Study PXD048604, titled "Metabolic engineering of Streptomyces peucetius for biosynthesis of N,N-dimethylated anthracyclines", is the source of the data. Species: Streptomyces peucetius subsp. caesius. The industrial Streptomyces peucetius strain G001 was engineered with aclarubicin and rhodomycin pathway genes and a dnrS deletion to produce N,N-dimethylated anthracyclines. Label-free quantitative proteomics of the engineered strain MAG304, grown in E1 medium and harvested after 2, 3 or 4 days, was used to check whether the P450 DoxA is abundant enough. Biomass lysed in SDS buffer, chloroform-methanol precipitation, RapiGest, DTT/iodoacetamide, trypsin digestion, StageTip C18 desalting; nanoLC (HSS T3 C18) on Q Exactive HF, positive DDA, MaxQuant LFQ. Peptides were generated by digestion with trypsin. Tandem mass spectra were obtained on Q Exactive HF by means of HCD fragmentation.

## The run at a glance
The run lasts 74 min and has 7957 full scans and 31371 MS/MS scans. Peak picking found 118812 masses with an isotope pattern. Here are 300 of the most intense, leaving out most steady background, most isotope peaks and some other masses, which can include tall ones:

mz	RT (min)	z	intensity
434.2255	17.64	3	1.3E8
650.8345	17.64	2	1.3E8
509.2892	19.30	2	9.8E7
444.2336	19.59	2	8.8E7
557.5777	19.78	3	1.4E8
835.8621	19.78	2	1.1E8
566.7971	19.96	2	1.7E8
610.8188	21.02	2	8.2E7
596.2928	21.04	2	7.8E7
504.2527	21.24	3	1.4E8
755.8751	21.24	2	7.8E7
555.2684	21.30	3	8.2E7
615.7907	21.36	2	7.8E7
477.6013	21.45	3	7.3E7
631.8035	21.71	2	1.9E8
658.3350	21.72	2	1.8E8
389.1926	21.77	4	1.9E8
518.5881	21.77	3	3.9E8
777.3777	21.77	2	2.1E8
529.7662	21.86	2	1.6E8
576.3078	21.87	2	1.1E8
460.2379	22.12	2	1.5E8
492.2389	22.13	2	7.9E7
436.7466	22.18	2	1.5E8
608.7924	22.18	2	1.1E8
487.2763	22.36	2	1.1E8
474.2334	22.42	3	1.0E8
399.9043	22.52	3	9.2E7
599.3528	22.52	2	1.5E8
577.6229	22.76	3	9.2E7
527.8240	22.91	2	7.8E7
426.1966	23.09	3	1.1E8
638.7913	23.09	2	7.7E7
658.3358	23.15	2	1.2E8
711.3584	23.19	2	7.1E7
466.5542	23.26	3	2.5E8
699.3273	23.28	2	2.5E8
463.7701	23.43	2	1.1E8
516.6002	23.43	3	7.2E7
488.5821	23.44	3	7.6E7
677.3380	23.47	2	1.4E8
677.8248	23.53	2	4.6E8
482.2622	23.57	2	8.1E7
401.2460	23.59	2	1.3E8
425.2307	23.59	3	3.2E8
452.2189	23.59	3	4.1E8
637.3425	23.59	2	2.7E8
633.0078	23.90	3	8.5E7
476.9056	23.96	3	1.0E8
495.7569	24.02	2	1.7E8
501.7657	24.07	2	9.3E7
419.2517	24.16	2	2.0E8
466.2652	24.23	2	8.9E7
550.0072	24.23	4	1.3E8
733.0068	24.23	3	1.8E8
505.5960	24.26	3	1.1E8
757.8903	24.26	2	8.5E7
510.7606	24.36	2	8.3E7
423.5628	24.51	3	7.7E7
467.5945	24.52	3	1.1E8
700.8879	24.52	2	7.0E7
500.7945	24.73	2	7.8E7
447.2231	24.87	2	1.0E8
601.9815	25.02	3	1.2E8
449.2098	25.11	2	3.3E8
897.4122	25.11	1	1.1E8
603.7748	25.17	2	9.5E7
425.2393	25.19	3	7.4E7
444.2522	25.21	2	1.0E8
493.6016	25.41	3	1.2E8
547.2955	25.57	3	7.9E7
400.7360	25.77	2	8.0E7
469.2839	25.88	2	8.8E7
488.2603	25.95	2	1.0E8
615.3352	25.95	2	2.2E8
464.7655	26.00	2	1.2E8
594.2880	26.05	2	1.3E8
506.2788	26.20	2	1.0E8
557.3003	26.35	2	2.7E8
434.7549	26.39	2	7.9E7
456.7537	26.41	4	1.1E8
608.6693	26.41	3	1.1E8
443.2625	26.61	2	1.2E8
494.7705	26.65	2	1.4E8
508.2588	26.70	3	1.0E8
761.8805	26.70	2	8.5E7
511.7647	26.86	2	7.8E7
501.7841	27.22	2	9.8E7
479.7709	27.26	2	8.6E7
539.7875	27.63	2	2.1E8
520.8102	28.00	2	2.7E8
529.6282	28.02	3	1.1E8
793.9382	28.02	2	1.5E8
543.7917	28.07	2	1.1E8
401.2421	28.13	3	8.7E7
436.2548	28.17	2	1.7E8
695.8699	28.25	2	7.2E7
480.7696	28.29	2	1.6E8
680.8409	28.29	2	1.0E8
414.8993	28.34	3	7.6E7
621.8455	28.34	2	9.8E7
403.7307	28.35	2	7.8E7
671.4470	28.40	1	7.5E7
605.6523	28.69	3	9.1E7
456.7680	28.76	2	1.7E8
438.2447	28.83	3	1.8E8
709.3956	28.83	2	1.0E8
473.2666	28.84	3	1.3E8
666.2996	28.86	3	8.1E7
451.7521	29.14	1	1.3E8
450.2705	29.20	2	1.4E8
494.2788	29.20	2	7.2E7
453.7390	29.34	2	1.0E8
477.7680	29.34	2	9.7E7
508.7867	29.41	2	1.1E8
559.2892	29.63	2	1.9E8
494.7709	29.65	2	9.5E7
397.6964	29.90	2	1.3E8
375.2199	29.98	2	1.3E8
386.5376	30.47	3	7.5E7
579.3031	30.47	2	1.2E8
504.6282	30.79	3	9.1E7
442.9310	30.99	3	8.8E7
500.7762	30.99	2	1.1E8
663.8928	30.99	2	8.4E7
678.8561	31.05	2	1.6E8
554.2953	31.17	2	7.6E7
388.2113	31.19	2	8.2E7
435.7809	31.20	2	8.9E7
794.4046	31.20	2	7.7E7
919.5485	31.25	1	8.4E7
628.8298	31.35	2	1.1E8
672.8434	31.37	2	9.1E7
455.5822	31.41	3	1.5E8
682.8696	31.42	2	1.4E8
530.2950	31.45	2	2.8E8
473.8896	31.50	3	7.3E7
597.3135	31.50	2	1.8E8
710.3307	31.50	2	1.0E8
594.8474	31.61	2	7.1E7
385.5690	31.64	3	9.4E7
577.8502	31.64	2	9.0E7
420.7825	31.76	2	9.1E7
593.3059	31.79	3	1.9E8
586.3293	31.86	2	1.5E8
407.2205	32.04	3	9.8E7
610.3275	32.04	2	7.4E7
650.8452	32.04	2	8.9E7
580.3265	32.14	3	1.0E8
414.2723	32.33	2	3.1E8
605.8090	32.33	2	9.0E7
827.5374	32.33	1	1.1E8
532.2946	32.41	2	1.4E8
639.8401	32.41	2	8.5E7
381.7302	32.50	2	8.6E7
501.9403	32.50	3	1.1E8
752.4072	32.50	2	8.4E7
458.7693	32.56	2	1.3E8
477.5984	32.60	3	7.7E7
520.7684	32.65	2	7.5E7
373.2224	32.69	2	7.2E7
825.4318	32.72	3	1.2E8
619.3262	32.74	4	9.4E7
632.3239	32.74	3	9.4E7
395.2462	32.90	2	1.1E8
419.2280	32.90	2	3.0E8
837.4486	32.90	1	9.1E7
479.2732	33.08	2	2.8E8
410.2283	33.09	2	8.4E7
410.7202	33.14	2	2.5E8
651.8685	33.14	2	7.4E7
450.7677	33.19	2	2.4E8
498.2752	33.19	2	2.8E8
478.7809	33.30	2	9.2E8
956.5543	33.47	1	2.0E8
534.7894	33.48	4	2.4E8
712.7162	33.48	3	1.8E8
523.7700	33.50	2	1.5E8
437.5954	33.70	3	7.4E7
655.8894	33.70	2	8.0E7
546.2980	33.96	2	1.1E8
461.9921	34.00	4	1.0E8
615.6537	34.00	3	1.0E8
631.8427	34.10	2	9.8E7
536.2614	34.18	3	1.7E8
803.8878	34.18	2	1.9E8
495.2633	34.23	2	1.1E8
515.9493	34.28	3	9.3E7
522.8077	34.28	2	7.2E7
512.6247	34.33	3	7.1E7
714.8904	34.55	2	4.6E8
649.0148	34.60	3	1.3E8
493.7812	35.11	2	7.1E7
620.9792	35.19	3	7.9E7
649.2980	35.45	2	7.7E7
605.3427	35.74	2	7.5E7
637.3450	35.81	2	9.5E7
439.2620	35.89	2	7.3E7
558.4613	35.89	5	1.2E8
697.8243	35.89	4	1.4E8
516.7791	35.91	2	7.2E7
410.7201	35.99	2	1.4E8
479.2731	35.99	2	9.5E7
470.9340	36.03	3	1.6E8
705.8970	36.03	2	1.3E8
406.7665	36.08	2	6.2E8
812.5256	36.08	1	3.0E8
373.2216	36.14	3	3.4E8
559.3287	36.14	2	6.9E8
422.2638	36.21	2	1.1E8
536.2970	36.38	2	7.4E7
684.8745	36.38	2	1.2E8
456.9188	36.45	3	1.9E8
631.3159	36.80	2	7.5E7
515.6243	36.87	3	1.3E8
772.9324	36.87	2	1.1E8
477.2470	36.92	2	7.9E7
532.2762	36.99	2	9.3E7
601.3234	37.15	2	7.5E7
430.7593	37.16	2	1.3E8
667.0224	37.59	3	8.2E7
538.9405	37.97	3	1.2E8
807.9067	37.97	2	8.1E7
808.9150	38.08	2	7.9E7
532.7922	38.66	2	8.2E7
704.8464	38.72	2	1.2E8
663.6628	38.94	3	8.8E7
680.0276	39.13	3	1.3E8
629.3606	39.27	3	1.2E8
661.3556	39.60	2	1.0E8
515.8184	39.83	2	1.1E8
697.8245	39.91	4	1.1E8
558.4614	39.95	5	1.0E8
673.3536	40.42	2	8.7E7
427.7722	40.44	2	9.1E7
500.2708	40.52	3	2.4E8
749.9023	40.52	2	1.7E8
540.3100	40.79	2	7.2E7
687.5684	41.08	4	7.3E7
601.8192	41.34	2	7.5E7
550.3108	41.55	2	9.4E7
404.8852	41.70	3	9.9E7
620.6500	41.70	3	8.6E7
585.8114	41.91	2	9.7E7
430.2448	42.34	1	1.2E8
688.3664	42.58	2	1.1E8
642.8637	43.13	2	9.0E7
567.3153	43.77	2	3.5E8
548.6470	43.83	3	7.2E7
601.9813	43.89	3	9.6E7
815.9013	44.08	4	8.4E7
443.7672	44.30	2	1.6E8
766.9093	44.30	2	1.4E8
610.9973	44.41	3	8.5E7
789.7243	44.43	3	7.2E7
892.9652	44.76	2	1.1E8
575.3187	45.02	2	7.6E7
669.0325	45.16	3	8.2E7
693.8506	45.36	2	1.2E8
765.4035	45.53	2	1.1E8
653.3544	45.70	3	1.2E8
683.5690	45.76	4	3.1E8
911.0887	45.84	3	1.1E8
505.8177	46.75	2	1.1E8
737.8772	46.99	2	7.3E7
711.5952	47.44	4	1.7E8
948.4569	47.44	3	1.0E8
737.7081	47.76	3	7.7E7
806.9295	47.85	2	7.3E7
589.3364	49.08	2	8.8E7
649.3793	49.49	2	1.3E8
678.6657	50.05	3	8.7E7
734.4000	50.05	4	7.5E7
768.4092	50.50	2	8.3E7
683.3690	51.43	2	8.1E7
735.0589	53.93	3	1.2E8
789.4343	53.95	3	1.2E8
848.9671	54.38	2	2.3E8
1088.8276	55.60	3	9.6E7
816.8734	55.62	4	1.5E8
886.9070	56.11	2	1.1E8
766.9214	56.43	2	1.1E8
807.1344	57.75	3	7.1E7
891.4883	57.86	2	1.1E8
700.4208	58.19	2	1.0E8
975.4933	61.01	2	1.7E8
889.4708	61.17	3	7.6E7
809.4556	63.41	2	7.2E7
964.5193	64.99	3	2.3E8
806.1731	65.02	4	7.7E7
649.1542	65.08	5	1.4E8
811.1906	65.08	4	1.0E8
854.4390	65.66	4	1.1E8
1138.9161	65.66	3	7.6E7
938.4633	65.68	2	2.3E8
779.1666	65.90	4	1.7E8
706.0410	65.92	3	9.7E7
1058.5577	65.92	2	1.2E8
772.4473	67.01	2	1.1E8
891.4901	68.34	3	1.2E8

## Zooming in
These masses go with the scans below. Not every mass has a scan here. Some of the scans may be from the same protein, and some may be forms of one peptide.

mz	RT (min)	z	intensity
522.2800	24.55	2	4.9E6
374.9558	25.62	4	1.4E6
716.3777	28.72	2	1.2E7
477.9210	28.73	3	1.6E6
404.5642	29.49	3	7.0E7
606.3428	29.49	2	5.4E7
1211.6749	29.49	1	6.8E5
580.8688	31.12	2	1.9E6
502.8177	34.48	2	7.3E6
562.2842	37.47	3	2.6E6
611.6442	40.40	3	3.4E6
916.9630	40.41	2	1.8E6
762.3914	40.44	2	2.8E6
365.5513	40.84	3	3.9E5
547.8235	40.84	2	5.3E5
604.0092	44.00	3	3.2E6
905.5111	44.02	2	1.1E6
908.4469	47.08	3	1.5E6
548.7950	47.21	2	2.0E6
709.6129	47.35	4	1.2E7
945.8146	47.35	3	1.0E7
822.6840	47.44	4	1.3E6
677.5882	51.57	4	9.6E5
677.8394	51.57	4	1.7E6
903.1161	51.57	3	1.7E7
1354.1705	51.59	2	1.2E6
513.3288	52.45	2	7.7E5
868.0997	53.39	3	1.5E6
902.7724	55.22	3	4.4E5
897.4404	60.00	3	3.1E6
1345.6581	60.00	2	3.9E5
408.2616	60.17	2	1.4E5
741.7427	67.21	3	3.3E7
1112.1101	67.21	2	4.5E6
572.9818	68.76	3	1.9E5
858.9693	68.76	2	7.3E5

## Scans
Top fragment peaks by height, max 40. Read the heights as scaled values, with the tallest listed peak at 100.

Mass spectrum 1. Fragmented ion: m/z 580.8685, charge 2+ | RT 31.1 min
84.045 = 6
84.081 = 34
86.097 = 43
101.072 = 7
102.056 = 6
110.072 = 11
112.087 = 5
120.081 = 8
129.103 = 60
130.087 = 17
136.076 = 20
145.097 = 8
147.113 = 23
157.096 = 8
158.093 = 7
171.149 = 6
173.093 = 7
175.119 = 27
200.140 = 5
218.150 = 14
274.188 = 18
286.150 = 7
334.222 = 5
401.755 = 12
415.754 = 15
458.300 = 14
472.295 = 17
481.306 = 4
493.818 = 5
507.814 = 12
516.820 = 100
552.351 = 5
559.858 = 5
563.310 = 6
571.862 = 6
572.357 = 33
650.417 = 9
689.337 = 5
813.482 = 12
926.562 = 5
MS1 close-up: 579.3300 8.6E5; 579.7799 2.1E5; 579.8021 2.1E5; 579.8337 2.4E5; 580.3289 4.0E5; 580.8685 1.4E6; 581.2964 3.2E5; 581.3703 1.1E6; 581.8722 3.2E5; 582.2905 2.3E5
Likeliest peptide: RRLLQYLAK, probability 0.80
Protein: Small ribosomal subunit protein uS15 (rpsO, A0ABY6ICN3), if the peptide is right
Matched peaks: imm(Q-NH3) at 84.045, imm(K-NH3) at 84.081, imm(L/I) at 86.097, imm(Q) at 101.072, imm(R-NH3) at 112.087, y1-H2O at 129.103, y1-NH3 at 130.087, imm(Y) at 136.076, y1 at 147.113, y2-H2O at 200.140, y2 at 218.150, b5 2+ at 334.222, b6 2+ at 415.754, b7 2+ at 472.295, b8 2+ at 507.814, precursor-H2O 2+ at 571.862, precursor-NH3 2+ at 572.357, b5-NH3 at 650.417, b7-NH3 at 926.562

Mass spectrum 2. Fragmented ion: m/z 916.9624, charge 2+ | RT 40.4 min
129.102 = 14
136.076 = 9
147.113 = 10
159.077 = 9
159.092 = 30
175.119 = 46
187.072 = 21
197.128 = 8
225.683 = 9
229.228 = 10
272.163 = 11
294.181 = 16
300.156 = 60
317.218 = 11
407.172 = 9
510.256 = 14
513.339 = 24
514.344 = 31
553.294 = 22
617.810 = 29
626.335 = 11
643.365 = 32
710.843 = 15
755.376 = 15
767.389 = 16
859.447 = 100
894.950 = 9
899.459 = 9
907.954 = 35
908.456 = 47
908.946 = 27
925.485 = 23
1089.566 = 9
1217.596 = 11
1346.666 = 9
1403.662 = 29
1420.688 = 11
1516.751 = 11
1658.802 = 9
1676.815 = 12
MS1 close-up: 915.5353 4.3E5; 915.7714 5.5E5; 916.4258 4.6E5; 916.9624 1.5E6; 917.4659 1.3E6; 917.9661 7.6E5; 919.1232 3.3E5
Likeliest peptide: DAILGEEYGIEGTGPRR, probability 0.99
Protein: Histidinol-phosphatase (hisN, A0ABY6IBB6)
Matched peaks: imm(Y) at 136.076, a2 at 159.077, y1 at 175.119, b2 at 187.072, a3 at 272.163, b3 at 300.156, y10 2+ at 553.294, y11 2+ at 617.810, y6-NH3 at 626.335, y6 at 643.365, y13 2+ at 710.843, y7-NH3 at 755.376, y14 2+ at 767.389, y16 2+ at 859.447, precursor-H2O 2+ at 907.954, precursor-NH3 2+ at 908.456, y9-NH3 at 925.485, y11-NH3 at 1217.596, y13-NH3 at 1403.662, y13 at 1420.688, y14-NH3 at 1516.751, b16 at 1658.802

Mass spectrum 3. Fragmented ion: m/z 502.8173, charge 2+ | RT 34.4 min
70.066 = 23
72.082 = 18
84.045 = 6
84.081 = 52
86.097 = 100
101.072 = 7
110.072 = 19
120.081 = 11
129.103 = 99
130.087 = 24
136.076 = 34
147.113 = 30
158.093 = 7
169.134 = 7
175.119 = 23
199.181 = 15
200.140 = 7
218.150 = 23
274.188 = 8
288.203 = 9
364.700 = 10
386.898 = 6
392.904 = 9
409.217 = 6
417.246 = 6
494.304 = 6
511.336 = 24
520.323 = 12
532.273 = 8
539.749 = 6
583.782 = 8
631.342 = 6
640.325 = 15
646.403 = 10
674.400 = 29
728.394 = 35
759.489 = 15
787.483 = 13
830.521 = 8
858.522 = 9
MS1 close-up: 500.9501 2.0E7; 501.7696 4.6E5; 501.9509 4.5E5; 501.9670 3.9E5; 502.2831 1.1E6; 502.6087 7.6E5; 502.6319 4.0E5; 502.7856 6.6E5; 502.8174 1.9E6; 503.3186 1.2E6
Likeliest peptide: RLLQYLAK, probability 0.99
Protein: Small ribosomal subunit protein uS15 (rpsO, A0ABY6ICN3)
Matched peaks: imm(Q-NH3) at 84.045, imm(K-NH3) at 84.081, imm(L/I) at 86.097, imm(Q) at 101.072, y1-H2O at 129.103, y1-NH3 at 130.087, imm(Y) at 136.076, y1 at 147.113, y2-H2O at 200.140, y2 at 218.150, y4 at 494.304, b4 at 511.336, a5 at 646.403, b5 at 674.400, a6 at 759.489, b6 at 787.483, a7 at 830.521, b7 at 858.522

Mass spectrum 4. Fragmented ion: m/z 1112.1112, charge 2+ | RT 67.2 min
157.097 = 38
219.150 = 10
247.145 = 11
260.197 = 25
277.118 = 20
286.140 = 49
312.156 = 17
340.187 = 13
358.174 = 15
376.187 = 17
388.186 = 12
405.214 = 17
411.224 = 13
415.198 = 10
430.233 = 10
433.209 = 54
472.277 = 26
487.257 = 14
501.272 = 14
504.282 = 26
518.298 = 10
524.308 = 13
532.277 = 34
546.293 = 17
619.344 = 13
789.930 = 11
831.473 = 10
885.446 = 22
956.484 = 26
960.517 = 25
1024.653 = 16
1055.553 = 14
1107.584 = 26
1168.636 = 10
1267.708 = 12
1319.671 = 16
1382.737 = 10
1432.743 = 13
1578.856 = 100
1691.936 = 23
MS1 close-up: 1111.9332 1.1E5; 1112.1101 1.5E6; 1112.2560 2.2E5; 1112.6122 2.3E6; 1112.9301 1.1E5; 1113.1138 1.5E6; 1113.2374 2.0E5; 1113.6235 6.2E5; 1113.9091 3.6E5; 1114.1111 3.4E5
Likeliest peptide: GVEFVLPVDVLVAHEFPDLK, probability 0.99
Matched peaks: b2 at 157.097, int. FV-CO at 219.150, int. FV at 247.145, y2 at 260.197, int. EF at 277.118, b3 at 286.140, int. PVD at 312.156, int. VEF-H2O at 358.174, int. VEF at 376.187, a4 at 405.214, int. PVDV at 411.224, b4-H2O at 415.198, b4 at 433.209, y4 at 472.277, a5 at 504.282, int. PVDVL at 524.308, b5 at 532.277, y5 at 619.344, y14 2+ at 789.930, y7 at 885.446, y8 at 956.484, y9 at 1055.553, y10 at 1168.636, y12 at 1382.737, y14 at 1578.856, y15 at 1691.936

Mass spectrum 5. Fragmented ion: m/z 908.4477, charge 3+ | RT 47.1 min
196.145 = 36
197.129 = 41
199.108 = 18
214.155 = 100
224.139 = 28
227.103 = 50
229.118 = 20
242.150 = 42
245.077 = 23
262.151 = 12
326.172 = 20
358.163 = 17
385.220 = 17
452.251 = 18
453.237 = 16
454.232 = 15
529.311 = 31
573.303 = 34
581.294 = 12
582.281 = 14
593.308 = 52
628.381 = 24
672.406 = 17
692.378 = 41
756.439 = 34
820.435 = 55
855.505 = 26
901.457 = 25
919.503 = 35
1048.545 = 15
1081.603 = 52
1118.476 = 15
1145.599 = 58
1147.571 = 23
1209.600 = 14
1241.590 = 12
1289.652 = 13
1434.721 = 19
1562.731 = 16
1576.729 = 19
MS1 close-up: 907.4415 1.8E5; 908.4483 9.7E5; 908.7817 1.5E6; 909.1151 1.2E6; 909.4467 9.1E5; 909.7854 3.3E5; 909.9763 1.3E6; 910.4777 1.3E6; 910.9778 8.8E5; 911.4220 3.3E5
Likeliest peptide: QIIDEFGTKEGDTGSPEVQVAM(+15.99)LSR, probability 0.90
Protein: Small ribosomal subunit protein uS15 (rpsO, A0ABY6ICN3)
Matched peaks: int. PE-CO at 199.108, a2 at 214.155, b2-H2O at 224.139, int. PE at 227.103, int. ID at 229.118, b2 at 242.150, int. DE at 245.077, y2 at 262.151, int. PEV at 326.172, int. IDE at 358.163, b4-H2O at 452.251, b4-NH3 at 453.237, int. PEVQ at 454.232, y5-CH4SO at 529.311, y10 2+ at 573.303, b10 2+ at 581.294, b5-NH3 at 582.281, y5 at 593.308, y6-CH4SO at 628.381, y6 at 692.378, y7-CH4SO at 756.439, y7 at 820.435, y8-CH4SO at 855.505, y8 at 919.503, y9 at 1048.545, y10-CH4SO at 1081.603, y10 at 1145.599, y23-CH4SO 2+ at 1209.600, y23 2+ at 1241.590, y12 at 1289.652

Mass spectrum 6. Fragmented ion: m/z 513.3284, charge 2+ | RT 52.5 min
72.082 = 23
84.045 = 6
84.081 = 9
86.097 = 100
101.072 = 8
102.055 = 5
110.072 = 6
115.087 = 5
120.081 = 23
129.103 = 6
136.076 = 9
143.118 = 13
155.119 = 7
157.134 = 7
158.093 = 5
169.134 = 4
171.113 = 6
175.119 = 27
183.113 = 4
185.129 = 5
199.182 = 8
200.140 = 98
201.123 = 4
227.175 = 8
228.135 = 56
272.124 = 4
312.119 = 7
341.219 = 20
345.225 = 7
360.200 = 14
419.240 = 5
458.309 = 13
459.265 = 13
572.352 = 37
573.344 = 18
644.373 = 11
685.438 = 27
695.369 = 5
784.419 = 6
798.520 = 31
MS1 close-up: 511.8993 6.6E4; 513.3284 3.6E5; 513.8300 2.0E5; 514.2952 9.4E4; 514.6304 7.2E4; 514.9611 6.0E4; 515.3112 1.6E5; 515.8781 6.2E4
Likeliest peptide: (+57.02)-GLLILVGQR, probability 0.70
Protein: Small ribosomal subunit protein uS15 (rpsO, A0ABY6ICN3), if the peptide is right
Matched peaks: imm(V) at 72.082, imm(Q-NH3) at 84.045, imm(L/I) at 86.097, imm(Q) at 101.072, y1-NH3 at 158.093, y1 at 175.119, int. LL-CO at 199.182, a2 at 200.140, int. LL at 227.175, b2 at 228.135, b3 at 341.219, y3 at 360.200, y4 at 459.265, y5 at 572.352, y6 at 685.438, y7 at 798.520

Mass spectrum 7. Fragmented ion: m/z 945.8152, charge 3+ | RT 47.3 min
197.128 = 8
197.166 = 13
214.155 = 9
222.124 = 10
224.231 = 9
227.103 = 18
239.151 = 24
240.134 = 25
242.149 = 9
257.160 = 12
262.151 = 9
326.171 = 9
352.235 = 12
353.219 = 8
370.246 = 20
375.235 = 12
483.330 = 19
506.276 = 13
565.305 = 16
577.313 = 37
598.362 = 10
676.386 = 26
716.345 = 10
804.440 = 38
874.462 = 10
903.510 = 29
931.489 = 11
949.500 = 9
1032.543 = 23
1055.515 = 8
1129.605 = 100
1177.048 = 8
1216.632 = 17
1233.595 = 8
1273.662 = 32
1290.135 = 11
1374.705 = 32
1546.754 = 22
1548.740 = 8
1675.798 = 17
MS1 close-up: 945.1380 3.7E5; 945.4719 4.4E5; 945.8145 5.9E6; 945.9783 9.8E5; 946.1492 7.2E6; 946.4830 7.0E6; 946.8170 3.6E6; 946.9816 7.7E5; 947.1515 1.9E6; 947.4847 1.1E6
Likeliest peptide: KQIIDEFGTKEGDTGSPEVQVAMLSR, probability 0.99
Protein: Small ribosomal subunit protein uS15 (rpsO, A0ABY6ICN3)
Matched peaks: int. QI-CO at 214.155, int. PE at 227.103, b2-H2O at 239.151, b2-NH3 at 240.134, int. QI at 242.149, b2 at 257.160, y2 at 262.151, int. PEV at 326.171, b3-H2O at 352.235, b3-NH3 at 353.219, b3 at 370.246, y3 at 375.235, b4 at 483.330, y4 at 506.276, y10 2+ at 565.305, y5 at 577.313, b5 at 598.362, y6 at 676.386, y7 at 804.440, b7 at 874.462, y8 at 903.510, b8 at 931.489, b9 at 1032.543, y10 at 1129.605, y22 2+ at 1177.048, y11 at 1216.632, y23 2+ at 1233.595, y12 at 1273.662, y24 2+ at 1290.135, y13 at 1374.705, y15 at 1546.754, y16 at 1675.798

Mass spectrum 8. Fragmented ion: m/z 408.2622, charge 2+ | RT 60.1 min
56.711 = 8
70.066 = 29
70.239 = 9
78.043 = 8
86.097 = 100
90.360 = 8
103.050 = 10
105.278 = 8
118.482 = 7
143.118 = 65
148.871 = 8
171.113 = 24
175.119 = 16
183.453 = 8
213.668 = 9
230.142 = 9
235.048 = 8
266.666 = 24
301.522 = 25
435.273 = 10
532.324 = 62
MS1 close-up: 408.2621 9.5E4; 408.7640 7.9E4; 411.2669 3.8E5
Likeliest peptide: GILPFLR, probability 0.80 / GLLPFLR, probability 0.10
These differ only by I and L, which have the same mass.
Protein: Transmembrane protein (OGH68_18385, A0ABY6I8B6)
Matched peaks, taking the likeliest candidate: imm(P) at 70.066, imm(L/I) at 86.097, a2 at 143.118, b2 at 171.113, y1 at 175.119, y4 2+ at 266.666, y3 at 435.273, y4 at 532.324

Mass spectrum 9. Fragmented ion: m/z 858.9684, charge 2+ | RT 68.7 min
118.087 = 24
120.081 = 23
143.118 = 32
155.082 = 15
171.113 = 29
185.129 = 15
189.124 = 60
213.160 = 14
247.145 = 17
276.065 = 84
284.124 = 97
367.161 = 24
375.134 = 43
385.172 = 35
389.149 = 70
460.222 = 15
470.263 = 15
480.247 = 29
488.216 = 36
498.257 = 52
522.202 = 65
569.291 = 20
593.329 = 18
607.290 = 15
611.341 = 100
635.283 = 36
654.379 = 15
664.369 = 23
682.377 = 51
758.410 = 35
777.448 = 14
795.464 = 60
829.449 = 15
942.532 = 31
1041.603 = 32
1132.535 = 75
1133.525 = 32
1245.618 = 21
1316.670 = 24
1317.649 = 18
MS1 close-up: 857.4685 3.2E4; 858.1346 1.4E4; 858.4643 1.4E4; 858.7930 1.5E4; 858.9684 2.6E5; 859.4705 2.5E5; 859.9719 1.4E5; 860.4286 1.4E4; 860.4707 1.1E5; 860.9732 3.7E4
Likeliest peptide: IAPGETLIFVC(+57.02)DLVAV, probability 0.99
Matched peaks: y1 at 118.087, imm(F) at 120.081, y2-H2O at 171.113, b2 at 185.129, y2 at 189.124, int. PGE at 284.124, int. VC(+57.02)D at 375.134, int. PGET at 385.172, int. C(+57.02)DL at 389.149, int. VC(+57.02)DL at 488.216, int. PGETL at 498.257, int. FVC(+57.02)D at 522.202, b6 at 569.291, int. PGETLI at 611.341, b7-H2O at 664.369, b7 at 682.377, b8-H2O at 777.448, b8 at 795.464, b9 at 942.532, b10 at 1041.603, b12 at 1316.670

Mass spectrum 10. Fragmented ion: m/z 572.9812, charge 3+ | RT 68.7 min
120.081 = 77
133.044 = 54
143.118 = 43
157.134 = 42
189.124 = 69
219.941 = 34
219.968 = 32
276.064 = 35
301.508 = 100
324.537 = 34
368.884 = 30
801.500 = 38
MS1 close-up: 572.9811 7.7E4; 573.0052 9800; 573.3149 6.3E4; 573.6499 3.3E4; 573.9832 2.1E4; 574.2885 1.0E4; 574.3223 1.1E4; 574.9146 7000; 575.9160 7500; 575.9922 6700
Likeliest peptide: IAPGETLIFVC(+57.02)DLVAV, probability 0.60
Matched peaks: imm(F) at 120.081, imm(C(cam)) at 133.044, a2 at 157.134, y2 at 189.124

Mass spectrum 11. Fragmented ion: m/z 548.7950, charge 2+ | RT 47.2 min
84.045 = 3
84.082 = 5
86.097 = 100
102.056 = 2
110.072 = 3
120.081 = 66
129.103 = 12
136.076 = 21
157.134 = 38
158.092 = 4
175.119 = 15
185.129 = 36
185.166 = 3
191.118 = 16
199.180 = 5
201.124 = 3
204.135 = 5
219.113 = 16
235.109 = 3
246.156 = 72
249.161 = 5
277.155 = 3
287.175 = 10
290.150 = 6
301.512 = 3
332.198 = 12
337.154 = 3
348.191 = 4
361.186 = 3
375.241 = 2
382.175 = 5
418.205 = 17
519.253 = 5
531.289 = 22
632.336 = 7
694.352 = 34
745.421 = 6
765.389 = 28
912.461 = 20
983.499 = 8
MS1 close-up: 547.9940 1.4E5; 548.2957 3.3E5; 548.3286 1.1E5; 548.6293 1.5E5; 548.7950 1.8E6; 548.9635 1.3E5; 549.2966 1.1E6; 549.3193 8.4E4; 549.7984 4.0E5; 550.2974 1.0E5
Likeliest peptide: IAFAYLGDAR, probability 0.99
Matched peaks: imm(L/I) at 86.097, imm(F) at 120.081, imm(Y) at 136.076, a2 at 157.134, y1-NH3 at 158.092, y1 at 175.119, b2 at 185.129, int. AF-CO at 191.118, int. AF at 219.113, int. AY at 235.109, y2 at 246.156, int. YL-CO at 249.161, int. YL at 277.155, int. AFA at 290.150, b3 at 332.198, int. AYL at 348.191, y3 at 361.186, int. FAY at 382.175, y4 at 418.205, y5 at 531.289, y6 at 694.352, y7 at 765.389, y8 at 912.461, y9 at 983.499

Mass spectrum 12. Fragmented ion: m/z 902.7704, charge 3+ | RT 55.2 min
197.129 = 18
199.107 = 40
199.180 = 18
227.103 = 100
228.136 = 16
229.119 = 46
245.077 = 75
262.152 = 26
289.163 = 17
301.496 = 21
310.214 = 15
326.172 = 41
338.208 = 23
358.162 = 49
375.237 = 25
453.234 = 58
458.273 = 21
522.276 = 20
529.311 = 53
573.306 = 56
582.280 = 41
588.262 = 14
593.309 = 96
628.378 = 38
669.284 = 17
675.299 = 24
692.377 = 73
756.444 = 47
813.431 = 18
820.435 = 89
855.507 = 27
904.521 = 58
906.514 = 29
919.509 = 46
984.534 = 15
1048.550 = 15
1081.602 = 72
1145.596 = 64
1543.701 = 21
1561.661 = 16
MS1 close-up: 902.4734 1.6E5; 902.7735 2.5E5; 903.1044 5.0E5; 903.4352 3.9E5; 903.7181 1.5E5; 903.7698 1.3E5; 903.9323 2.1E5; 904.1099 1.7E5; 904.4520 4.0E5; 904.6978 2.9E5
Compared with scan 5, this peptide measures about 17.03 Da lighter. Recurring here: that scan's y2, y5, y6, y7, y8, y9, y10 and y10 2+.
Likeliest peptide: (-17.03)-QIIDEFGTKEGDTGSPEVQVAM(+15.99)LSR, probability 0.99
Protein: Small ribosomal subunit protein uS15 (rpsO, A0ABY6ICN3)
Matched peaks: a2 at 197.129, int. PE-CO at 199.107, int. PE at 227.103, int. VQ at 228.136, int. ID at 229.119, int. DE at 245.077, y2 at 262.152, a3 at 310.214, int. PEV at 326.172, b3 at 338.208, int. IDE at 358.162, y3 at 375.237, b4 at 453.234, y4-CH4SO at 458.273, y4 at 522.276, y5-CH4SO at 529.311, y10 2+ at 573.306, b5 at 582.280, y5 at 593.309, y6-CH4SO at 628.378, y6 at 692.377, y7-CH4SO at 756.444, y7 at 820.435, y8-CH4SO at 855.507, y8 at 919.509, y9 at 1048.550, y10-CH4SO at 1081.602, y10 at 1145.596, b15-H2O at 1543.701

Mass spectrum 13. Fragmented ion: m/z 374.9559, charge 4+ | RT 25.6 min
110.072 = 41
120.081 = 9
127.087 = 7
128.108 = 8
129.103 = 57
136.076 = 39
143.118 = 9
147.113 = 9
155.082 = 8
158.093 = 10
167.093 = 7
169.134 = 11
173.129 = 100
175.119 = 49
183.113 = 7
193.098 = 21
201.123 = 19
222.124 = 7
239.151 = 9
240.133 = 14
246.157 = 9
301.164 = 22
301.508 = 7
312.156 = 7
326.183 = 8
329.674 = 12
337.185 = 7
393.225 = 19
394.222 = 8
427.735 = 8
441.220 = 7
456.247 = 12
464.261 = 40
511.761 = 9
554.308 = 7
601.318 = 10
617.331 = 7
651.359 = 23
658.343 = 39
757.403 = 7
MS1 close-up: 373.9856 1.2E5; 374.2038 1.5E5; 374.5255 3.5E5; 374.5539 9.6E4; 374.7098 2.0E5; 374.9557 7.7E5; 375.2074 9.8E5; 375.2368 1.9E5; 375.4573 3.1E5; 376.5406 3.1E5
Likeliest peptide: unassigned

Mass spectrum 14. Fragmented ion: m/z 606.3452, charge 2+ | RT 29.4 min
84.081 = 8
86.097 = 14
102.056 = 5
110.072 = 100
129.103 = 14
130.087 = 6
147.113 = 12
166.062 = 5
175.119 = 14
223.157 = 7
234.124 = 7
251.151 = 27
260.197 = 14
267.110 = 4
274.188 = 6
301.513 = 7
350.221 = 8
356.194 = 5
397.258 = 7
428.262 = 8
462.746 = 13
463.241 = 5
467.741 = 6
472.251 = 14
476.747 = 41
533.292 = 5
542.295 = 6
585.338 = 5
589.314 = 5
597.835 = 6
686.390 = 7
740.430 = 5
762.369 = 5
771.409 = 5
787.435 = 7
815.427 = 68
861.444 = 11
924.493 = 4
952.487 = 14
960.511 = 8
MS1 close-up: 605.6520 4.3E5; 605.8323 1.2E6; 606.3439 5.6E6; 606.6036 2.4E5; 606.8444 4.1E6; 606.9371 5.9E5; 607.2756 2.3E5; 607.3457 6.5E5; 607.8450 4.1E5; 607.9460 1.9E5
Likeliest peptide: RISDLTEHLK, probability 0.99
Protein: Small ribosomal subunit protein uS15 (rpsO, A0ABY6ICN3)
Matched peaks: imm(K-NH3) at 84.081, imm(L/I) at 86.097, imm(E) at 102.056, imm(H) at 110.072, y1-H2O at 129.103, y1-NH3 at 130.087, y1 at 147.113, int. HL-CO at 223.157, int. HL at 251.151, y2 at 260.197, int. EH at 267.110, y3 at 397.258, y8-H2O 2+ at 462.746, y8-NH3 2+ at 463.241, b8-H2O 2+ at 467.741, b4 at 472.251, b8 2+ at 476.747, b9 2+ at 533.292, b5 at 585.338, precursor-NH3 2+ at 597.835, b6 at 686.390, y6 at 740.430, a7 at 787.435, b7 at 815.427, y8-H2O at 924.493, b8 at 952.487

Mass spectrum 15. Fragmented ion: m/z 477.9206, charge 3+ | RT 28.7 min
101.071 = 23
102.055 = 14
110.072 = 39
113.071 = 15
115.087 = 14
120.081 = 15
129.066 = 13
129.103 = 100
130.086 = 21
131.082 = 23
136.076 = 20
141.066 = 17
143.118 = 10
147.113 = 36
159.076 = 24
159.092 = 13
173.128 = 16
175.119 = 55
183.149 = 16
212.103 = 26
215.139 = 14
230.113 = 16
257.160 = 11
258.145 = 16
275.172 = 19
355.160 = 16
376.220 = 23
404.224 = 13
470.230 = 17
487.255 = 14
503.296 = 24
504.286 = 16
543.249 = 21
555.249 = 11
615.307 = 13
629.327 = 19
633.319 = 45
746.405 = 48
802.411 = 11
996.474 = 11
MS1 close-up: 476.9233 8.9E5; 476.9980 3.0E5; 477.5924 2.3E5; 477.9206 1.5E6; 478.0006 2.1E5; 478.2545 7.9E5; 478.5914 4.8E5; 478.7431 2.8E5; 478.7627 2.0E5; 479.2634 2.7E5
Likeliest peptide: GTANQTLLEQTQK, probability 0.99
Matched peaks: imm(Q) at 101.071, imm(E) at 102.055, y1-H2O at 129.103, y1-NH3 at 130.086, a2 at 131.082, b2-H2O at 141.066, y1 at 147.113, b2 at 159.076, b3-H2O at 212.103, int. TL at 215.139, b3 at 230.113, y2-H2O at 257.160, y2-NH3 at 258.145, y2 at 275.172, y3 at 376.220, y4-NH3 at 487.255, b6-H2O at 555.249, y5-H2O at 615.307, y5 at 633.319, y6 at 746.405

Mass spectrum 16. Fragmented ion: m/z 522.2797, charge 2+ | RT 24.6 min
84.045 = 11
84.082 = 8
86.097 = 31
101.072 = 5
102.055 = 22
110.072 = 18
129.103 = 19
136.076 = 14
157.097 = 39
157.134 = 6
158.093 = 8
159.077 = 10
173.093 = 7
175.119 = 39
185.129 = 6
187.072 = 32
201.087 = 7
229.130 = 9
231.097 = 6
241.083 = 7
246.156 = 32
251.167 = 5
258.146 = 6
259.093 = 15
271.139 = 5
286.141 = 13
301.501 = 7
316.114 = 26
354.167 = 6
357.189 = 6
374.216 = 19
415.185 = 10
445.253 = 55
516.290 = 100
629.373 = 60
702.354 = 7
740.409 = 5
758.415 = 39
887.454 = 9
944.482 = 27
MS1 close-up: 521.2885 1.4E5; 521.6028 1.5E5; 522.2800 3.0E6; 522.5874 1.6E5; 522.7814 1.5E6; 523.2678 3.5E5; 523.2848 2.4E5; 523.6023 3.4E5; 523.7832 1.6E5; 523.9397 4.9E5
Likeliest peptide: VGEELAAQAR, probability 0.99
Protein: ABC transporter permease (OGH68_22825, A0ABY6IAH4)
Matched peaks: imm(E-H2O) at 84.045, imm(L/I) at 86.097, imm(Q) at 101.072, imm(E) at 102.055, a2 at 129.103, b2 at 157.097, int. LA-CO at 157.134, y1-NH3 at 158.093, int. GE-CO at 159.077, y1 at 175.119, int. LA at 185.129, int. GE at 187.072, y2-NH3 at 229.130, int. EE-CO at 231.097, int. EE-H2O at 241.083, y2 at 246.156, a3 at 258.146, int. EE at 259.093, int. AAQ at 271.139, b3 at 286.141, int. GEE at 316.114, y3-NH3 at 357.189, y3 at 374.216, b4 at 415.185, y4 at 445.253, y5 at 516.290, y6 at 629.373, y7-H2O at 740.409, y7 at 758.415, y8 at 887.454, y9 at 944.482

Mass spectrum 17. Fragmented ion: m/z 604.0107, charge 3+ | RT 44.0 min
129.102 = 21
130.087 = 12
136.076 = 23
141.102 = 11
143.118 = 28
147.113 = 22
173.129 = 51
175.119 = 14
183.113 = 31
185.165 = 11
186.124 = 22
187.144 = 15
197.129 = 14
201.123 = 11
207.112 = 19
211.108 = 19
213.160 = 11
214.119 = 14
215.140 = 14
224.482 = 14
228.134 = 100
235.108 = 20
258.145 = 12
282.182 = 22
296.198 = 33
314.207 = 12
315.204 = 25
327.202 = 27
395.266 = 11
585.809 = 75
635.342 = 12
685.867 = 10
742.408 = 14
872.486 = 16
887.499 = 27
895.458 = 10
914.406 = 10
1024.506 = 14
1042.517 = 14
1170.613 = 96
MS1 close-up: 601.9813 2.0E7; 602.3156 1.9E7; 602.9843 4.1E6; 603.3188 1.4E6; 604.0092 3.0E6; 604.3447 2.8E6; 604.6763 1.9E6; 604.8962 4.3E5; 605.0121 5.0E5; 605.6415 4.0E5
Likeliest peptide: INVLTVPADQRDVLEK, probability 0.90
Matched peaks: y1-H2O at 129.102, y1-NH3 at 130.087, y1 at 147.113, int. TV-CO at 173.129, int. TV-H2O at 183.113, int. VL-CO at 185.165, int. NV-CO at 186.124, int. LT-CO at 187.144, int. VP at 197.129, int. TV at 201.123, b2-NH3 at 211.108, int. VL at 213.160, int. NV at 214.119, int. LT at 215.140, b2 at 228.134, y2-H2O at 258.145, int. VLT-H2O at 296.198, int. VLT at 314.207, b3 at 327.202, y10 2+ at 585.809, y11 2+ at 635.342, y12 2+ at 685.867, y13 2+ at 742.408, y7 at 887.499, y10 at 1170.613

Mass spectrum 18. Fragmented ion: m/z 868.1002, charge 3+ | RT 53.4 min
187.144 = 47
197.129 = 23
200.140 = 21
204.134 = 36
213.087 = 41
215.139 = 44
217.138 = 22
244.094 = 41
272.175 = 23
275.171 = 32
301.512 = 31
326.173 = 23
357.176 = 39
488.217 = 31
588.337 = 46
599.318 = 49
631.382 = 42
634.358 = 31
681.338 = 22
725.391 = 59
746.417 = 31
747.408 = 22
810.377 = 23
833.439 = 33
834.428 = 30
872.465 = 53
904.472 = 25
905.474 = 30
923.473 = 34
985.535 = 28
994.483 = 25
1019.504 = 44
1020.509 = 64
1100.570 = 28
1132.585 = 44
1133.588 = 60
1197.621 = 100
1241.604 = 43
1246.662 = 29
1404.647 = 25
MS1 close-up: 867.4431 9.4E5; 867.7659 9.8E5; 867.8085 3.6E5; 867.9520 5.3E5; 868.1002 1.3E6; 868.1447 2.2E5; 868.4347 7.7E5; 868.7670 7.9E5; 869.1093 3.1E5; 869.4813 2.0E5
Likeliest peptide: unidentified

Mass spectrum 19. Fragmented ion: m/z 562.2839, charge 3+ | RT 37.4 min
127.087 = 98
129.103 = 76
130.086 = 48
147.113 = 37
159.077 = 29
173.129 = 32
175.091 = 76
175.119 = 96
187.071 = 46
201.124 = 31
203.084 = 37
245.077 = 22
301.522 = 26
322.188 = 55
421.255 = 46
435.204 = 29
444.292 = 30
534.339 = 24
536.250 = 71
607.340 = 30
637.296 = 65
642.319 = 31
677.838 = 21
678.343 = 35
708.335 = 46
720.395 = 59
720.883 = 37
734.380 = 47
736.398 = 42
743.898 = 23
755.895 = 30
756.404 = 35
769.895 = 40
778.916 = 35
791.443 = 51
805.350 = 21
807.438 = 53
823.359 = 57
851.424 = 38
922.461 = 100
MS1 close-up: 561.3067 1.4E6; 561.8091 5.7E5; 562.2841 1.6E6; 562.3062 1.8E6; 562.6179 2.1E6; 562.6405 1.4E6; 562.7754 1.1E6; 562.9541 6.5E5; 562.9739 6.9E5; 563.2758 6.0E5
Likeliest peptide: LAHVLADAADATTMER, probability 0.99
Protein: Histidinol-phosphatase (hisN, A0ABY6IBB6)
Matched peaks: y1 at 175.119, b3 at 322.188, b4 at 421.255, y3 at 435.204, b5 at 534.339, y4 at 536.250, y5 at 637.296, y6 at 708.335, b7 at 720.395, b8 at 791.443, y7-H2O at 805.350, y7 at 823.359
Probably mixed in: AMADEYGVLR, 2+, precursor 562.77. Ions: b2 at 203.084, y4 at 444.292, y6 at 736.398, y7 at 851.424, y8 at 922.461

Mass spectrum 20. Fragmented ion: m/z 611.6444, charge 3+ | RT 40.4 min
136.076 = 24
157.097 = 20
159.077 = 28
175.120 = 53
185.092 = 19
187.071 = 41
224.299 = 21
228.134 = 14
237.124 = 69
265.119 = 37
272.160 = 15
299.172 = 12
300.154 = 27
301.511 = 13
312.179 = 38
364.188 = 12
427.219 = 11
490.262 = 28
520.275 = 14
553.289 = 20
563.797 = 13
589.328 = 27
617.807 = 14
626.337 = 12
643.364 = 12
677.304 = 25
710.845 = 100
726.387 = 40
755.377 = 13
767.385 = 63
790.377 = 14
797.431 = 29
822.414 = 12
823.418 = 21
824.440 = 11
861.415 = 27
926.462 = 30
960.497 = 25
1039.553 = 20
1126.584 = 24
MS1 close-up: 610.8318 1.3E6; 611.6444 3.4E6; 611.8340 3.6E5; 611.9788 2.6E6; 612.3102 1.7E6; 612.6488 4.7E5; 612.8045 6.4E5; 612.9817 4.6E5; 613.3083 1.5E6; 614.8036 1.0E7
Same neutral mass as scan 2, in a different charge state and at about the same time. Shared peaks include scan 2's b2, b3, y1, y6, y10 2+, y11 2+, y13 2+ and y14 2+.
Likeliest peptide: DAILGEEYGIEGTGPRR, probability 0.90
Protein: Histidinol-phosphatase (hisN, A0ABY6IBB6)
Matched peaks: imm(Y) at 136.076, a2 at 159.077, y1 at 175.120, b2 at 187.071, a3 at 272.160, b3 at 300.154, y10 2+ at 553.289, y11 2+ at 617.807, y6-NH3 at 626.337, y6 at 643.364, y13 2+ at 710.845, y7-NH3 at 755.377, y14 2+ at 767.385

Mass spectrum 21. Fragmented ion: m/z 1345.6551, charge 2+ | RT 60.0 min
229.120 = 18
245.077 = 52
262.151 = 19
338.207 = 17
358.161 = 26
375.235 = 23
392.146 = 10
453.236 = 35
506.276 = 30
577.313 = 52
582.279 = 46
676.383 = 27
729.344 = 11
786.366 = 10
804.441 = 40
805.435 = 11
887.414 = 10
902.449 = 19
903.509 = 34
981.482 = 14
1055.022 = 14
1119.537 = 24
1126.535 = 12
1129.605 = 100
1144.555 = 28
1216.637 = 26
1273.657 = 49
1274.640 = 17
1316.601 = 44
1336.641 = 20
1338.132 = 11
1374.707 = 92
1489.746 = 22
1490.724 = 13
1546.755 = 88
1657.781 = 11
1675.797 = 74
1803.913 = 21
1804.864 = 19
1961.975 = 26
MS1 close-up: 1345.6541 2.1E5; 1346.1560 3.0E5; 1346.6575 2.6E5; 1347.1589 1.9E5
Against scan 12, this peptide measures about 15.99 Da lighter. Shared peaks include that scan's b3, b4, b5, y2 and y3. Shifted by that mass: that scan's y4 to 506.276, y5 to 577.313, y6 to 676.383, y7 to 804.441, y8 to 903.509.
Likeliest peptide: (-17.03)-QIIDEFGTKEGDTGSPEVQVAMLSR, probability 0.99
Protein: Small ribosomal subunit protein uS15 (rpsO, A0ABY6ICN3)
Matched peaks: int. ID at 229.120, int. DE at 245.077, y2 at 262.151, b3 at 338.207, int. IDE at 358.161, y3 at 375.235, int. DEF at 392.146, b4 at 453.236, y4 at 506.276, y5 at 577.313, b5 at 582.279, y6 at 676.383, b6 at 729.344, b7 at 786.366, y7 at 804.441, b8 at 887.414, y17 2+ at 902.449, y8 at 903.509, y19 2+ at 981.482, y20 2+ at 1055.022, y21 2+ at 1119.537, b10-H2O at 1126.535, y10 at 1129.605, b10 at 1144.555, y11 at 1216.637, y12 at 1273.657, b12 at 1316.601, precursor-H2O 2+ at 1336.641, y13 at 1374.707, y15 at 1546.755, y16-H2O at 1657.781, y16 at 1675.797, y19 at 1961.975

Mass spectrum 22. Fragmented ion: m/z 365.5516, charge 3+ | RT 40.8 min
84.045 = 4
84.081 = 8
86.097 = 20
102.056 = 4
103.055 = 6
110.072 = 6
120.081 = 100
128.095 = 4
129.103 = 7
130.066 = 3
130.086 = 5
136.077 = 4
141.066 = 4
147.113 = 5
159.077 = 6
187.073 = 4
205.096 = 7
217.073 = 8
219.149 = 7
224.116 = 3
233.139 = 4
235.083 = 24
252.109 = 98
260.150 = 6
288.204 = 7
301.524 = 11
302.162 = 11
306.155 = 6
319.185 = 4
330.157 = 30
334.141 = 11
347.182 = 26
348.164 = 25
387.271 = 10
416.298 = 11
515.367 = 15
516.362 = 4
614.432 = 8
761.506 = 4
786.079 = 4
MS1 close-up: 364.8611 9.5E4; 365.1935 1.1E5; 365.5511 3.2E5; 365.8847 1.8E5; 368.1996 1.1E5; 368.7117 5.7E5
Likeliest peptide: FGEFVVIRK, probability 0.99
Matched peaks: imm(E-H2O) at 84.045, imm(K-NH3) at 84.081, imm(L/I) at 86.097, imm(E) at 102.056, imm(F) at 120.081, y1-H2O at 129.103, y1-NH3 at 130.086, y1 at 147.113, b2 at 205.096, b3 at 334.141, y3 at 416.298, y4 at 515.367, y5 at 614.432, y6 at 761.506

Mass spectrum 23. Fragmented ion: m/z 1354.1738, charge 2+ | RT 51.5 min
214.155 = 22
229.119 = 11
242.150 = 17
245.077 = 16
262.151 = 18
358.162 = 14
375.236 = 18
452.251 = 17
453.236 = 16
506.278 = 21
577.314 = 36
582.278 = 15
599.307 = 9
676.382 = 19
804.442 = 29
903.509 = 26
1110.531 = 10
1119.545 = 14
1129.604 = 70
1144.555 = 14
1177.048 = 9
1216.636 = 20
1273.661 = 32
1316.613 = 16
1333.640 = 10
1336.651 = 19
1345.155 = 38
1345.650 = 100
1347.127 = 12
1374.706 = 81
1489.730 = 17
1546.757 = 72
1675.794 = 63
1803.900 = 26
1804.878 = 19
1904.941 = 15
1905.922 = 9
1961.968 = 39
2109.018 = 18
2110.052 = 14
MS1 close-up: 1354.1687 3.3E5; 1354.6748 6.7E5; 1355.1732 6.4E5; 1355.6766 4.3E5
Against scan 5, this peptide measures about 15.99 Da lighter. Recurring here: scan 5's b2 and y2. Moved by the same mass: scan 5's y5 to 577.314, y6 to 676.382, y7 to 804.442, y8 to 903.509, y10 to 1129.604.
Likeliest peptide: QIIDEFGTKEGDTGSPEVQVAMLSR, probability 0.99
Protein: Small ribosomal subunit protein uS15 (rpsO, A0ABY6ICN3)
Matched peaks: a2 at 214.155, int. ID at 229.119, b2 at 242.150, int. DE at 245.077, y2 at 262.151, int. IDE at 358.162, y3 at 375.236, b4-H2O at 452.251, b4-NH3 at 453.236, y4 at 506.278, y5 at 577.314, b5-NH3 at 582.278, b5 at 599.307, y6 at 676.382, y7 at 804.442, y8 at 903.509, y21-H2O 2+ at 1110.531, y21 2+ at 1119.545, y10 at 1129.604, b10-NH3 at 1144.555, y22 2+ at 1177.048, y11 at 1216.636, y12 at 1273.661, b12-NH3 at 1316.613, b12 at 1333.640, precursor-H2O 2+ at 1345.155, precursor-NH3 2+ at 1345.650, y13 at 1374.706, y14 at 1489.730, y15 at 1546.757, b16 at 1675.794, y17 at 1803.900, y18 at 1904.941, y19 at 1961.968, y20 at 2109.018

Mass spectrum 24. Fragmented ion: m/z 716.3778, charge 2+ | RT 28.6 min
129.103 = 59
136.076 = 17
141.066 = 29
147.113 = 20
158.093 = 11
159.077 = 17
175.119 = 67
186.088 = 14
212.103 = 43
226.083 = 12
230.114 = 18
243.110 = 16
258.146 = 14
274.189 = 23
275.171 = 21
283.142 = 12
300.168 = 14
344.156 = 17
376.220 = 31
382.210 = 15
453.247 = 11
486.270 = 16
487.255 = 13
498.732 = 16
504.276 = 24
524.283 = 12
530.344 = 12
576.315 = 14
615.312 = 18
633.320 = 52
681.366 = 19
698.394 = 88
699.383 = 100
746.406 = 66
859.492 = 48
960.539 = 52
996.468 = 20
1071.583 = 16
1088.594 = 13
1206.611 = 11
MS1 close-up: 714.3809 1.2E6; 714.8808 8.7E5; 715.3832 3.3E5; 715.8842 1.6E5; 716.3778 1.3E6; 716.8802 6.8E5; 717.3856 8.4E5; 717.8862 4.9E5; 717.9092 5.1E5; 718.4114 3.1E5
The same neutral mass as scan 15, in a different charge state and at about the same time. Shared peaks include that scan's b2, b3, y1, y2, y3, y5 and y6.
Likeliest peptide: GTANQTLLEQTQK, probability 0.99
Matched peaks: y1-H2O at 129.103, b2-H2O at 141.066, y1 at 147.113, int. AN-CO at 158.093, b2 at 159.077, int. AN at 186.088, b3-H2O at 212.103, b3 at 230.114, int. NQ at 243.110, y2-NH3 at 258.146, y2 at 275.171, b4 at 344.156, y3 at 376.220, y4-H2O at 486.270, y4-NH3 at 487.255, y4 at 504.276, y5-H2O at 615.312, y5 at 633.320, y6 at 746.406, y7 at 859.492, y8 at 960.539, y9 at 1088.594

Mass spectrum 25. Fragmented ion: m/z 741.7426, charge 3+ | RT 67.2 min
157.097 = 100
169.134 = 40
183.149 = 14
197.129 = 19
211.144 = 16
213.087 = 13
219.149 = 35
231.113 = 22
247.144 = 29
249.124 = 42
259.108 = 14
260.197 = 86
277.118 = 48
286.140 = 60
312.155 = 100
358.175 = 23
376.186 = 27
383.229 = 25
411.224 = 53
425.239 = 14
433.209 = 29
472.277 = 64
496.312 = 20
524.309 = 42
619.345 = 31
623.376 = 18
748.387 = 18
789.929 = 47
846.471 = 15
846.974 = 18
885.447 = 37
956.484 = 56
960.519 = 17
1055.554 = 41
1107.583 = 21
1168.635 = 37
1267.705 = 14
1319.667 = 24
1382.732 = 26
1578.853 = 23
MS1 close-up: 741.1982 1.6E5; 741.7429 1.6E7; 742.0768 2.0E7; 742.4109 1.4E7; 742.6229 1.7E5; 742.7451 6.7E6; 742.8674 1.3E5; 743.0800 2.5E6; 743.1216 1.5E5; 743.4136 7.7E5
The same neutral mass as scan 4, in a different charge state and at about the same time. Recurring here: that scan's y5, y7, y8, y9, y10, y12, y14 and y14 2+.
Likeliest peptide: GVEFVLPVDVLVAHEFPDLK, probability 0.99
Matched peaks: b2 at 157.097, int. PV-CO at 169.134, int. LP-CO at 183.149, int. PV at 197.129, int. LP at 211.144, int. PD at 213.087, int. FV-CO at 219.149, int. FV at 247.144, int. EF-CO at 249.124, int. EF-H2O at 259.108, y2 at 260.197, int. EF at 277.118, b3 at 286.140, int. PVD at 312.155, int. VEF-H2O at 358.175, int. VEF at 376.186, int. PVDV at 411.224, int. LPVD at 425.239, b4 at 433.209, y4 at 472.277, int. PVDVL at 524.309, y5 at 619.345, int. PVDVLV at 623.376, y6 at 748.387, y14 2+ at 789.929, y15 2+ at 846.471, y15 2+ 13C at 846.974, y7 at 885.447, y8 at 956.484, y9 at 1055.554, y10 at 1168.635, y12 at 1382.732, y14 at 1578.853

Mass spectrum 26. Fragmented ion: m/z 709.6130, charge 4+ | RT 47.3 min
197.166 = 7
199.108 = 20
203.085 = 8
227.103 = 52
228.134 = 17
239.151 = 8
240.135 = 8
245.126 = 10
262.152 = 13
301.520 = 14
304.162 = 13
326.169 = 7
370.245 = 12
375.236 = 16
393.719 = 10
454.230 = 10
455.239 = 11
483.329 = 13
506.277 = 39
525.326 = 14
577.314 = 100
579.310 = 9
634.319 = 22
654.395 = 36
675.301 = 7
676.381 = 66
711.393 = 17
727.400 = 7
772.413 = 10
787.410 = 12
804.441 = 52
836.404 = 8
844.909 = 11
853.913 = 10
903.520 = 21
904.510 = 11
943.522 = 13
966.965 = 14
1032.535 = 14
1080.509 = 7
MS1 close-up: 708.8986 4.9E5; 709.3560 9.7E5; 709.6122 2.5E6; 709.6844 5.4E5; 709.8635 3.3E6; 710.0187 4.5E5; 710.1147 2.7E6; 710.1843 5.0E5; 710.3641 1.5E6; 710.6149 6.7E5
Same neutral mass as scan 7, in a different charge state and at about the same time. Shared peaks include scan 7's b4, b9, y2, y3, y4, y5, y6 and y7.
Likeliest peptide: KQIIDEFGTKEGDTGSPEVQVAMLSR, probability 0.90
Protein: Small ribosomal subunit protein uS15 (rpsO, A0ABY6ICN3)
Matched peaks: int. PE-CO at 199.108, int. AM at 203.085, int. PE at 227.103, int. VQ at 228.134, b2-H2O at 239.151, b2-NH3 at 240.135, y2-NH3 at 245.126, y2 at 262.152, int. PEV at 326.169, b3 at 370.245, y3 at 375.236, y7-H2O 2+ at 393.719, int. PEVQ at 454.230, b4 at 483.329, y4 at 506.277, y5 at 577.314, y6 at 676.381, b6 at 727.400, y7-NH3 at 787.410, y7 at 804.441, b16-H2O 2+ at 844.909, b16 2+ at 853.913, b18 2+ at 966.965, b9 at 1032.535

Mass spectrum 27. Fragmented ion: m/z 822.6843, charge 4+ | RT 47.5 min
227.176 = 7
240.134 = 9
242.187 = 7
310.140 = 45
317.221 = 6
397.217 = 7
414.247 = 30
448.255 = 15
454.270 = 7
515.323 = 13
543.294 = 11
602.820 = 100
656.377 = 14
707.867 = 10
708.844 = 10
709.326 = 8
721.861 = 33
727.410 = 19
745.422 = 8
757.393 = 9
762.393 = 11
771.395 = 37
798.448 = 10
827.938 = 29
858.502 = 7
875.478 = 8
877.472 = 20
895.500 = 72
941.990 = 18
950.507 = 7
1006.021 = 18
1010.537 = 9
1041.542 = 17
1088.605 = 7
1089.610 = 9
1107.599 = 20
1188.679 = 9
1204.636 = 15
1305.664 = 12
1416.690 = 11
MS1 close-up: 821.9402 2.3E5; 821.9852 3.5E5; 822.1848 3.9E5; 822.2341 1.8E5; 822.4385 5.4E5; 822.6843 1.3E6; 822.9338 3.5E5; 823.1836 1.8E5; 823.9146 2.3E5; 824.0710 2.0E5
Likeliest peptide: RAGVSSFGISGTNAHVIVEQAPPDPAAIEPAAR as its M+2 isotope, probability 0.99
Matched peaks: int. PAA at 240.134, int. PPD at 310.140, y4-NH3 at 397.217, y4 at 414.247, y9 2+ at 448.255, y5 at 543.294, y12 2+ at 602.820, y6 at 656.377, b15 2+ at 721.861, y7 at 727.410, b8 at 762.393, b16 2+ at 771.395, y8 at 798.448, b17 2+ at 827.938, b9 at 875.478, b18 2+ at 877.472, y9 at 895.500, b19 2+ at 941.990, b20 2+ at 1006.021, y10 at 1010.537, b21 2+ at 1041.542, y12 at 1204.636, b14 at 1305.664

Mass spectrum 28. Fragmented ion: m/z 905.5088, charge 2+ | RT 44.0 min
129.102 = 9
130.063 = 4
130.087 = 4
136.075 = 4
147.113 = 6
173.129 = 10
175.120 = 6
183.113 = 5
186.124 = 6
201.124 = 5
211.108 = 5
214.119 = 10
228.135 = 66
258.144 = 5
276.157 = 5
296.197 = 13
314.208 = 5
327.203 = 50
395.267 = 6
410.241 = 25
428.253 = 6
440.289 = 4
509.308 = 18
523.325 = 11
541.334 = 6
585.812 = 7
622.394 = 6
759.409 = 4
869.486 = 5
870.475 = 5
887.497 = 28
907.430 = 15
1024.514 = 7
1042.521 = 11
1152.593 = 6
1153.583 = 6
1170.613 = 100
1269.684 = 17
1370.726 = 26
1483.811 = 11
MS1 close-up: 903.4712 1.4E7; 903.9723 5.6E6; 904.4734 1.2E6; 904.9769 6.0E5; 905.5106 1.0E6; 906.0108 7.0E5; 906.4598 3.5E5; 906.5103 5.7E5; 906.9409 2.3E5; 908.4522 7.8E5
Same neutral mass as scan 17, in a different charge state and at about the same time. Recurring here: that scan's b2, b3, y1, y7, y10 and y10 2+.
Likeliest peptide: INVLTVPADQRDVLEK, probability 0.99
Matched peaks: y1-H2O at 129.102, y1-NH3 at 130.087, y1 at 147.113, int. TV-CO at 173.129, int. TV-H2O at 183.113, int. NV-CO at 186.124, int. TV at 201.124, b2-NH3 at 211.108, int. NV at 214.119, b2 at 228.135, y2-H2O at 258.144, y2 at 276.157, int. VLT-H2O at 296.197, int. VLT at 314.208, b3 at 327.203, int. NVLT at 428.253, b4 at 440.289, b5-H2O at 523.325, b5 at 541.334, y10 2+ at 585.812, b6-H2O at 622.394, y7-H2O at 869.486, y7-NH3 at 870.475, y7 at 887.497, y10-H2O at 1152.593, y10-NH3 at 1153.583, y10 at 1170.613, y11 at 1269.684, y12 at 1370.726, y13 at 1483.811

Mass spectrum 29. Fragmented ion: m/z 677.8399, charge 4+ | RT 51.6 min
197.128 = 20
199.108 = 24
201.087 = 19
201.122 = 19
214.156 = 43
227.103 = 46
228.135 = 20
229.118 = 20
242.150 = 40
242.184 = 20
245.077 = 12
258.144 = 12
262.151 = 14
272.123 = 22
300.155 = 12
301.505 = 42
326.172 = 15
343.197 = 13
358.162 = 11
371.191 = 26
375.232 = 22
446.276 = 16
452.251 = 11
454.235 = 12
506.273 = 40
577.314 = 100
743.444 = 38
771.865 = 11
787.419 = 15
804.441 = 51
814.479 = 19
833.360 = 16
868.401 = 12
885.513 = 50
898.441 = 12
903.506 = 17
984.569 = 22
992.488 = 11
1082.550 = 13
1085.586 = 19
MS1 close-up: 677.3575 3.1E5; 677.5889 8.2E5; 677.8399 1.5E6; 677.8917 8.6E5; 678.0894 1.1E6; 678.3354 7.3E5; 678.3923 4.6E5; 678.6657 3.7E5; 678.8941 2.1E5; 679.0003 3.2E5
Likeliest peptide: QIIDEFGTKEGDTGSPEVQVAMLSR as its M+1 isotope, probability 0.90
Protein: Small ribosomal subunit protein uS15 (rpsO, A0ABY6ICN3)
Matched peaks: int. PE-CO at 199.108, int. LS at 201.122, a2 at 214.156, int. PE at 227.103, int. VQ at 228.135, int. ID at 229.118, b2 at 242.150, int. DE at 245.077, int. KE at 258.144, y2 at 262.151, int. PEV at 326.172, int. IDE at 358.162, y3 at 375.232, y8 2+ at 452.251, y4 at 506.273, y5 at 577.314, y7-NH3 at 787.419, y7 at 804.441, y8-H2O at 885.513, y8 at 903.506

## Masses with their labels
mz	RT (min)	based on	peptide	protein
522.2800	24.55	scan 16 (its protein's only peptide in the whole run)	VGEELAAQAR	ABC transporter permease (A0ABY6IAH4) (rests on one peptide)
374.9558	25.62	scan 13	not assigned	-
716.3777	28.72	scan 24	GTANQTLLEQTQK	-
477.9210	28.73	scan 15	GTANQTLLEQTQK	-
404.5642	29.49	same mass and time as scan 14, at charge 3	RISDLTEHLK	rpsO
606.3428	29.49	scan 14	RISDLTEHLK	rpsO
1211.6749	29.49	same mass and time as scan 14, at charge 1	RISDLTEHLK	rpsO
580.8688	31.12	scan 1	RRLLQYLAK (uncertain)	rpsO, if the peptide is right
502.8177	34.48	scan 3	RLLQYLAK	rpsO
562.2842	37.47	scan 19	LAHVLADAADATTMER	hisN
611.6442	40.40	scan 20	DAILGEEYGIEGTGPRR	hisN
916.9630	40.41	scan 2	DAILGEEYGIEGTGPRR	hisN
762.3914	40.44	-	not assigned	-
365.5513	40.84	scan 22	FGEFVVIRK	-
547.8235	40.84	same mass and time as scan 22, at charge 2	FGEFVVIRK	-
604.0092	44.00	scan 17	INVLTVPADQRDVLEK	-
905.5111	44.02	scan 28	INVLTVPADQRDVLEK	-
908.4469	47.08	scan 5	QIIDEFGTKEGDTGSPEVQVAM(+15.99)LSR	rpsO
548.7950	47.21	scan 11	IAFAYLGDAR	-
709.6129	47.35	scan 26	KQIIDEFGTKEGDTGSPEVQVAMLSR	rpsO
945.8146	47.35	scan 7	KQIIDEFGTKEGDTGSPEVQVAMLSR	rpsO
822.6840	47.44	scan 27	RAGVSSFGISGTNAHVIVEQAPPDPAAIEPAAR as its M+2 isotope	-
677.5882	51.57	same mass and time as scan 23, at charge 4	QIIDEFGTKEGDTGSPEVQVAMLSR	rpsO
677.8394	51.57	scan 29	QIIDEFGTKEGDTGSPEVQVAMLSR as its M+1 isotope	rpsO
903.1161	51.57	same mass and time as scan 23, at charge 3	QIIDEFGTKEGDTGSPEVQVAMLSR	rpsO
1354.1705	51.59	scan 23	QIIDEFGTKEGDTGSPEVQVAMLSR	rpsO
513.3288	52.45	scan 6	(+57.02)-GLLILVGQR (uncertain)	rpsO, if the peptide is right
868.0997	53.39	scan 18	not assigned	-
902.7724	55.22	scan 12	(-17.03)-QIIDEFGTKEGDTGSPEVQVAM(+15.99)LSR	rpsO
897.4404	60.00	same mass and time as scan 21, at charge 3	(-17.03)-QIIDEFGTKEGDTGSPEVQVAMLSR	rpsO
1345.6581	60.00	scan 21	(-17.03)-QIIDEFGTKEGDTGSPEVQVAMLSR	rpsO
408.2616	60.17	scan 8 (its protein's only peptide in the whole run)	GILPFLR (I or L uncertain)	Transmembrane protein (A0ABY6I8B6) (rests on one peptide)
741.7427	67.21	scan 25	GVEFVLPVDVLVAHEFPDLK	-
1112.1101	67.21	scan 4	GVEFVLPVDVLVAHEFPDLK	-
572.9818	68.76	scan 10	IAPGETLIFVC(+57.02)DLVAV (uncertain)	-
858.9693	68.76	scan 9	IAPGETLIFVC(+57.02)DLVAV	-

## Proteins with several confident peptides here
- Scans 2, 19 and 20: 2 peptides of Histidinol-phosphatase (hisN, A0ABY6IBB6). These scans cover residues 10-25 and 64-80 of its 266 residues.
- Scans 3, 5, 7, 12, 14, 21, 23, 26 and 29: 4 peptides of Small ribosomal subunit protein uS15 (rpsO, A0ABY6ICN3). These scans cover residues 9-44 and 65-72 of its 95 residues. Scans 1 and 6 may belong here too.